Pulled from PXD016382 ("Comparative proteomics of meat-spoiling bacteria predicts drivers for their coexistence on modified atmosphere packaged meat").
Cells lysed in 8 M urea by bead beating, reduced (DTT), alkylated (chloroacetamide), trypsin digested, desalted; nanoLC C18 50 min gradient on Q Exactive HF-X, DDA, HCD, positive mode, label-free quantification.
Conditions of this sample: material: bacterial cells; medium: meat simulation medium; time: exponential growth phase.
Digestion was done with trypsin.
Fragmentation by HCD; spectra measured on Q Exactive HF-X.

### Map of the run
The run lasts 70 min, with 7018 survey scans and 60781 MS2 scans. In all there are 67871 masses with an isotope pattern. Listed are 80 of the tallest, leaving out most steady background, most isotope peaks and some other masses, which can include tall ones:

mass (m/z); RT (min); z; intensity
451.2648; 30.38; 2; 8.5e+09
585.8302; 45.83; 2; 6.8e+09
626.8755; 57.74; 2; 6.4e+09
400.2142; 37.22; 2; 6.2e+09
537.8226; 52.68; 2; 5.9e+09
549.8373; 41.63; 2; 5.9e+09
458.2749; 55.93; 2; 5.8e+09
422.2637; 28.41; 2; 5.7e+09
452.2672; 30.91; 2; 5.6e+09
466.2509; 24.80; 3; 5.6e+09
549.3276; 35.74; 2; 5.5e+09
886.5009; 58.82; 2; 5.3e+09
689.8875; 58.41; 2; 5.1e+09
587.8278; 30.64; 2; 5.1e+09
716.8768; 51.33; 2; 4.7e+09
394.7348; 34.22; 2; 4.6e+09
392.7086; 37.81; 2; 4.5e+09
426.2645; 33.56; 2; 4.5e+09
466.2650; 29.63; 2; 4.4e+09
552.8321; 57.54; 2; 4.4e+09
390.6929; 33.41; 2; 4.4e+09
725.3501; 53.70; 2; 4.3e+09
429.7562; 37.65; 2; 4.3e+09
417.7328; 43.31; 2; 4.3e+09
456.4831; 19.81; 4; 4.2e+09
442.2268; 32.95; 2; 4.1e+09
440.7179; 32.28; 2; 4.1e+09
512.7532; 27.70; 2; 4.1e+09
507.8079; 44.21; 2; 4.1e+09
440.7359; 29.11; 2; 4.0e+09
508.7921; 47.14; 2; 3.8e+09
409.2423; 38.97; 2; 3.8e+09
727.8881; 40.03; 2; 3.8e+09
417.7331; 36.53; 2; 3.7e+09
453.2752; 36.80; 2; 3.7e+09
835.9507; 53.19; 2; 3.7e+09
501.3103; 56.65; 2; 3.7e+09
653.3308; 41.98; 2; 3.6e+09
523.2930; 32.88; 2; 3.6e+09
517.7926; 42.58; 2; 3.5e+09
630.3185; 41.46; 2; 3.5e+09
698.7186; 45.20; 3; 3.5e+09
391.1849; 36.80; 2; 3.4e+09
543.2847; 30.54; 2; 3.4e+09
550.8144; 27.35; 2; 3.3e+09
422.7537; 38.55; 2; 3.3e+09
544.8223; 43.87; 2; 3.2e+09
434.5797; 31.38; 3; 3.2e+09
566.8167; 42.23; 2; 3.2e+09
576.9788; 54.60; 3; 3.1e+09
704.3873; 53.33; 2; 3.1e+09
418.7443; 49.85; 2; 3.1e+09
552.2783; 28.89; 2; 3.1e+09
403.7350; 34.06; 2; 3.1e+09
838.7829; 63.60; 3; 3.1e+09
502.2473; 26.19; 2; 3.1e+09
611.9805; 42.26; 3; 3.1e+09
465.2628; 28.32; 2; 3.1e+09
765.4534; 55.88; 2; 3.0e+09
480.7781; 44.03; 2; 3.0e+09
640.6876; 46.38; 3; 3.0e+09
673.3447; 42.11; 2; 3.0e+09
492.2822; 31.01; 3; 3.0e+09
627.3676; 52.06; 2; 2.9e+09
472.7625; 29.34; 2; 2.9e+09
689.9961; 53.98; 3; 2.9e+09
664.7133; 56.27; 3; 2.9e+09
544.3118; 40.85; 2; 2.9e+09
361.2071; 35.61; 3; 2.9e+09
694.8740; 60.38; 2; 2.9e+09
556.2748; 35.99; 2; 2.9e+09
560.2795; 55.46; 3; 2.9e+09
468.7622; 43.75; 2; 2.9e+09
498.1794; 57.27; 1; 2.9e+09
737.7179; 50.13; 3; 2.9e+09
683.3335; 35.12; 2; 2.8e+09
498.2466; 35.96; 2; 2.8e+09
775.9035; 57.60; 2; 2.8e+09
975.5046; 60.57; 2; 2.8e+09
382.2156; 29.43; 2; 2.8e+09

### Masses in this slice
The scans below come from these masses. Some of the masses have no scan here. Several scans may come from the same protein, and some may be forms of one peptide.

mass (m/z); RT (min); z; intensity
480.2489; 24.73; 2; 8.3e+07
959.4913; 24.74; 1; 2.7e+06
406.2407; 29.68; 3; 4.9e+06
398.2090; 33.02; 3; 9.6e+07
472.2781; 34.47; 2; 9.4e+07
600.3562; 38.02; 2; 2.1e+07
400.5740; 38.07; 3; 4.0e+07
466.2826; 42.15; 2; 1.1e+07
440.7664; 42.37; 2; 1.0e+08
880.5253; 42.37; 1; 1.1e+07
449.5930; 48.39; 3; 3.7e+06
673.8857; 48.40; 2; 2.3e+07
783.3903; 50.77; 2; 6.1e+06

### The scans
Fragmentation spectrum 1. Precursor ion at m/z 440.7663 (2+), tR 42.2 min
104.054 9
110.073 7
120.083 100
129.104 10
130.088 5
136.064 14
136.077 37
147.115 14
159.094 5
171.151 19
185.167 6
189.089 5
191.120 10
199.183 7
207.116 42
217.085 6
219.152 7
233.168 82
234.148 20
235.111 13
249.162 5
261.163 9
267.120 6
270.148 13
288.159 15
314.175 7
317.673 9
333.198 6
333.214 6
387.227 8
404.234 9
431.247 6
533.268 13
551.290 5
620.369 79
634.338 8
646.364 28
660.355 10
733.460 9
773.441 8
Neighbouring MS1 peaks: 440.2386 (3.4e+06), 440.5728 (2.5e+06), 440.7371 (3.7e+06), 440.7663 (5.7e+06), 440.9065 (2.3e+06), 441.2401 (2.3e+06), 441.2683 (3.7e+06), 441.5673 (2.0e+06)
Annotated peaks:
147.115,y1
234.148,y2
333.214,y3
620.369,y6
733.460,y7
261.163,b2
129.104,y1-H2O
130.088,y1-NH3
233.168,a2
270.148,int ISS-H2O
288.159,int ISS
387.227,int SSLV
120.083,imm. F
Candidates, best first:
1) FISSLVSK: near certain, 99%
Protein: Methionine--tRNA ligase (metG, A0AB35FXN5)
Likely also present: VVDTMITQHFK (3+), giving b3 314.175, y3 431.247, y5 660.355, y6 773.441

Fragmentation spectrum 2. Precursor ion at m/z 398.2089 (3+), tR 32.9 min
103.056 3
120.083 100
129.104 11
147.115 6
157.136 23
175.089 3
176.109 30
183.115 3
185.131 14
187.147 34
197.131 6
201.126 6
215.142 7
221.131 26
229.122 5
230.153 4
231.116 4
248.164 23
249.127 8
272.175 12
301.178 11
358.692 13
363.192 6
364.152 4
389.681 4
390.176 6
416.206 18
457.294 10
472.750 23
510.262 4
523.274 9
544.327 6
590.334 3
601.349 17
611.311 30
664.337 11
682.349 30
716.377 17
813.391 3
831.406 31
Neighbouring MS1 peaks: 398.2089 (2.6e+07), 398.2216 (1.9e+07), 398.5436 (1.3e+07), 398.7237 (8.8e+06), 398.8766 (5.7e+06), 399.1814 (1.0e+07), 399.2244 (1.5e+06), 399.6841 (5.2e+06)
Annotated peaks:
272.175,y2
457.294,y4
544.327,y5
601.349,y6
301.178,y6++
716.377,y7
358.692,y7++
831.406,y8
416.206,y8++
472.750,y9++
523.274,y10++
249.127,b2
813.391,y8-H2O
231.116,b2-H2O
221.131,a2
187.147,int TL-CO
197.131,int TL-H2O
201.126,int LD-CO
215.142,int TL
229.122,int LD
120.083,imm. F
Candidates, best first:
1) FTLDDGSGKPR: near certain, 99%
Protein: Methionine--tRNA ligase (metG, A0AB35FXN5)

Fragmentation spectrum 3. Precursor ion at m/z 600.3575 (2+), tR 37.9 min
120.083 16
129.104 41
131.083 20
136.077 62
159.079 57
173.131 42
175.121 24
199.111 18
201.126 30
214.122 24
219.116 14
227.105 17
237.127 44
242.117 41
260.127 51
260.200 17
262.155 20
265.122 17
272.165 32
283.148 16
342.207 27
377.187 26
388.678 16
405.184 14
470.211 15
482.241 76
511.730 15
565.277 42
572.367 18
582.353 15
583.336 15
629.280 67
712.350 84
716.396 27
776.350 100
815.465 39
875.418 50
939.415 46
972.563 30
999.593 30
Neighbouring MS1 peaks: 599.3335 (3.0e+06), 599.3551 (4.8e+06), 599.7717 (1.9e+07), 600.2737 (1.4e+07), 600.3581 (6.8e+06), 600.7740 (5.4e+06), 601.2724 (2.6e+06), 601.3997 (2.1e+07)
Annotated peaks:
175.121,y1
716.396,y6
815.465,y7
999.593,y9
201.126,b2
272.165,b3
173.131,a2
Candidates, best first:
1) TVAIVANMKPR: near certain, 99%
Protein: Methionine--tRNA ligase (metG, A0AB35FXN5)

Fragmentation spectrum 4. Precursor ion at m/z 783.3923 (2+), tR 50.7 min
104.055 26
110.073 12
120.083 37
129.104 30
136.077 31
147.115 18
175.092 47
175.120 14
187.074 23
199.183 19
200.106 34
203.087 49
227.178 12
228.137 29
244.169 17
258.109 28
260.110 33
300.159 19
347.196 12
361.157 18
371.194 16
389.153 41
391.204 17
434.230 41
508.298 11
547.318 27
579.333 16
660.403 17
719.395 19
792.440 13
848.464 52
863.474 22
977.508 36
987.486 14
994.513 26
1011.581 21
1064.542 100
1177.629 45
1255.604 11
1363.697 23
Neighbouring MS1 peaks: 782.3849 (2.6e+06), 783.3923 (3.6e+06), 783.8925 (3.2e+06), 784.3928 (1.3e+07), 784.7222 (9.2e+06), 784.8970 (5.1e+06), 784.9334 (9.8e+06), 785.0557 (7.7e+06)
Annotated peaks:
147.115,y1
347.196,y3
434.230,y4
547.318,y5
660.403,y6
848.464,y8
977.508,y9
1064.542,y10
1177.629,y11
1363.697,y13
203.087,b2
260.110,b3
389.153,b4
129.104,y1-H2O
175.092,a2
361.157,a4
187.074,int GE
258.109,int AGE
300.159,int GEL
104.055,imm. M
Candidates, best first:
1) MAGELSEGMILSAEK: near certain, 99%
Protein: Methionine--tRNA ligase (metG, A0AB35FXN5)
Likely also present: ILEEAHVAMPSGEGFGM[Oxidation]AGYLR (3+), giving y1 175.120, b2 227.178, y4 508.298, y5 579.333, b7 792.440, b8 863.474, y9 987.486, b9 994.513

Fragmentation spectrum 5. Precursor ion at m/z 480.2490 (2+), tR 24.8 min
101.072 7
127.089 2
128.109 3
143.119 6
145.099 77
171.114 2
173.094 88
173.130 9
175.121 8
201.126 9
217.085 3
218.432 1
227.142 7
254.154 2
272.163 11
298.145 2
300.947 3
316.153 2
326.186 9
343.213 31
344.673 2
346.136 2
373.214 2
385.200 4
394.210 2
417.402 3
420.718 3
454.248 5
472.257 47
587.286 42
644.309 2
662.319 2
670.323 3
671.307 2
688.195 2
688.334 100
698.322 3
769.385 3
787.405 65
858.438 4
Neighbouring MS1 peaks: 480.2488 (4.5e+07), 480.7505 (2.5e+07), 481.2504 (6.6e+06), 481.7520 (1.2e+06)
Annotated peaks:
175.121,y1
343.213,y3
472.257,y4
587.286,y5
688.334,y6
344.673,y6++
787.405,y7
394.210,y7++
858.438,y8
173.094,b2
272.163,b3
373.214,b4
326.186,y3-NH3
454.248,y4-H2O
670.323,y6-H2O
671.307,y6-NH3
385.200,y7-H2O++
420.718,y8-H2O++
254.154,b3-H2O
145.099,a2
143.119,int AV-CO
171.114,int AV
173.130,int VT-CO
201.126,int VT
217.085,int TD
298.145,int EPA
316.153,int VTD
Candidates, best first:
1) TAVTDEPAR: near certain, 99%
Protein: Methionine--tRNA ligase (metG, A0AB35FXN5)

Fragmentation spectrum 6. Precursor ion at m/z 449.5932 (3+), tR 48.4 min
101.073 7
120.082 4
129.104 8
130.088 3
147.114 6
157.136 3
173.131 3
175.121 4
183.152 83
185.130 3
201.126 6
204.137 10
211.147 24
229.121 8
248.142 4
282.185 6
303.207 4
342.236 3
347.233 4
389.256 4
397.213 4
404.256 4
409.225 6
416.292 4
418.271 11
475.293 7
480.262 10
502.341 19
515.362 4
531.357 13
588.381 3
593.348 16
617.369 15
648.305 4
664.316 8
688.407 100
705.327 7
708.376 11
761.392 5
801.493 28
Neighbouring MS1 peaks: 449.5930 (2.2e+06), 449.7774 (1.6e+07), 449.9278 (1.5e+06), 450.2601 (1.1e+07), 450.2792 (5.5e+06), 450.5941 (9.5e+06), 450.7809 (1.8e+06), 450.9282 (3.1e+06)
Annotated peaks:
147.114,y1
204.137,y2
303.207,y3
416.292,y4
515.362,y5
664.316,b5
129.104,y1-H2O
130.088,y1-NH3
Candidates, best first:
1) KWYADPAVLVGK: very likely, 90%
Protein: Methionine--tRNA ligase (metG, A0AB35FXN5)

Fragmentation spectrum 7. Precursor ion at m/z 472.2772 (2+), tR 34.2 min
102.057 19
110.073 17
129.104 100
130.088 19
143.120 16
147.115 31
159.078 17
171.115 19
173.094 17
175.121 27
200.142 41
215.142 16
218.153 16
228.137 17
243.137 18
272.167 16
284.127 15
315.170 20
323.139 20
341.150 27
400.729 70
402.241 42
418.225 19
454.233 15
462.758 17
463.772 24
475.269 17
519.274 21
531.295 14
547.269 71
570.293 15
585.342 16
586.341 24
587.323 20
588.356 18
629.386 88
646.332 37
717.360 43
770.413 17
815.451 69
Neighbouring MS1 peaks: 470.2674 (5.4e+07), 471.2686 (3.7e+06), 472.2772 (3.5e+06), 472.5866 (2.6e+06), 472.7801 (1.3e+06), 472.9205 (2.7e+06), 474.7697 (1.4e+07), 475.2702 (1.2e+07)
Annotated peaks:
175.121,y1
629.386,y5
815.451,y7
315.170,b3
102.057,imm. E
Candidates, best first:
1) KGEPIFPR: near certain, 99%
Protein: Methionine--tRNA ligase (metG, A0AB35FXN5)

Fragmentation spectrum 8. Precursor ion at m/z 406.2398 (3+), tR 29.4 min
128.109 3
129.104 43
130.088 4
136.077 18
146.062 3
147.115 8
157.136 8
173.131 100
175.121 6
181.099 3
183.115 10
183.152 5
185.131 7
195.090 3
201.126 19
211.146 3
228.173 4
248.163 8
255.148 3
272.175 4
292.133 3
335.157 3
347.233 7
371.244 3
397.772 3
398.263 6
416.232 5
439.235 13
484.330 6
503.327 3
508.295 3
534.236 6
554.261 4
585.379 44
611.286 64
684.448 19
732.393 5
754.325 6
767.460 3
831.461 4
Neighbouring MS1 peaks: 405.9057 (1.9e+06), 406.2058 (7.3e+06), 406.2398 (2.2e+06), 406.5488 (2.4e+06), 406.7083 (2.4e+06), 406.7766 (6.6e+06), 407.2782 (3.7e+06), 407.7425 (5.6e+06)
Annotated peaks:
175.121,y1
272.175,y2
732.393,y6
831.461,y7
416.232,y7++
508.295,y9++
201.126,b2
255.148,y2-NH3
767.460,y7-CH4SO
183.115,b2-H2O
173.131,a2
Candidates, best first:
1) TVAIVANM[Oxidation]KPR at M+1: near certain, 99%
Protein: Methionine--tRNA ligase (metG, A0AB35FXN5)

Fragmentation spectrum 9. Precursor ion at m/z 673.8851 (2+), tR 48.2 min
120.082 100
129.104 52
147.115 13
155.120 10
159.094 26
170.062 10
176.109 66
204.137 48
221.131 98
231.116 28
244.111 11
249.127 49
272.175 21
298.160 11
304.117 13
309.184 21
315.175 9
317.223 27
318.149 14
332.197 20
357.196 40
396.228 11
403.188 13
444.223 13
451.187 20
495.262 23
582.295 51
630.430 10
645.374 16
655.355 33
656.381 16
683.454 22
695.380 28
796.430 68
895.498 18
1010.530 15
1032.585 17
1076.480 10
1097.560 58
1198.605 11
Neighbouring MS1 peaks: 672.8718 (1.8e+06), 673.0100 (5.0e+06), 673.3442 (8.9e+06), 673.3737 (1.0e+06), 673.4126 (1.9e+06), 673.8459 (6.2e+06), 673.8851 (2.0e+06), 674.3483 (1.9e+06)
Annotated peaks:
147.115,y1
204.137,y2
683.454,y7
1032.585,y10
129.104,y1-H2O
298.160,b2-NH3
159.094,imm. W
Candidates, best first:
1) KWYADPAVLVGK: very likely, 90%
Protein: Methionine--tRNA ligase (metG, A0AB35FXN5)

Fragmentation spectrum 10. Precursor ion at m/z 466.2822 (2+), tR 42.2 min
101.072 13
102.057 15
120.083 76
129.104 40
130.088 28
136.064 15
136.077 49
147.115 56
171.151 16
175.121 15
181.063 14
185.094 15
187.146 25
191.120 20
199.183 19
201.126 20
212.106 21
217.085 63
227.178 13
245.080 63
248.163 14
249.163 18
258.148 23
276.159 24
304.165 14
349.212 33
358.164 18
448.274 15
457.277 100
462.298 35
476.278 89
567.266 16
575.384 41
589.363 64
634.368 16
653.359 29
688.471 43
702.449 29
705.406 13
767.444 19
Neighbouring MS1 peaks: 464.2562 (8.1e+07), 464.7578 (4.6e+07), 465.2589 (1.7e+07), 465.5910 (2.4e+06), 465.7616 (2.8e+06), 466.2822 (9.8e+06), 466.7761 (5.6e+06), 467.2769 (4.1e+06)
Annotated peaks:
147.115,y1
276.159,y2
476.278,y4
589.363,y5
702.449,y6
129.104,y1-H2O
130.088,y1-NH3
258.148,y2-H2O
212.106,b2-H2O
767.444,b7-H2O
101.072,a1
457.277,parent-H2O++
102.057,imm. E
Candidates, best first:
1) QTIISLEK: likely, 75%
2) TAGILLDTK: long shot, 25%
Protein: Helix-turn-helix transcriptional regulator (KII88_02890, A0AB35FY25), if the peptide is right
Likely also present: DELIITTK (2+), giving b2 245.080, y2 248.163, y3 349.212, b3 358.164, y4 462.298, y5 575.384, y6 688.471

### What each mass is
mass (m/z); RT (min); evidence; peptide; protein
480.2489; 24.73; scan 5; TAVTDEPAR; metG
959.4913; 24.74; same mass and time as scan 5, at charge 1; TAVTDEPAR; metG
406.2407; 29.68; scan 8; TVAIVANM[Oxidation]KPR at M+1; metG
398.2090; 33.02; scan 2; FTLDDGSGKPR; metG
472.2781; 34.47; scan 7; KGEPIFPR; metG
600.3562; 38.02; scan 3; TVAIVANMKPR; metG
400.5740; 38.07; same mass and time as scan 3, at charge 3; TVAIVANMKPR; metG
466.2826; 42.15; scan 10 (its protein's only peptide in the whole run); QTIISLEK (uncertain); Helix-turn-helix transcriptional regulator (A0AB35FY25), if the peptide is right (rests on one peptide)
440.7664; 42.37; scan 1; FISSLVSK; metG
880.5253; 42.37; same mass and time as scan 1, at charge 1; FISSLVSK; metG
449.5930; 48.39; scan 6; KWYADPAVLVGK; metG
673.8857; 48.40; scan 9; KWYADPAVLVGK; metG
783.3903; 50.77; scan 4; MAGELSEGMILSAEK; metG

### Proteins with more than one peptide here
- Scans 1, 2, 3, 4, 5, 6, 7, 8 and 9: 7 peptides of Methionine--tRNA ligase (metG, A0AB35FXN5). These scans cover residues 547-554, 563-570, 586-594, 627-637, 645-667 and 669-683 of its 703 residues.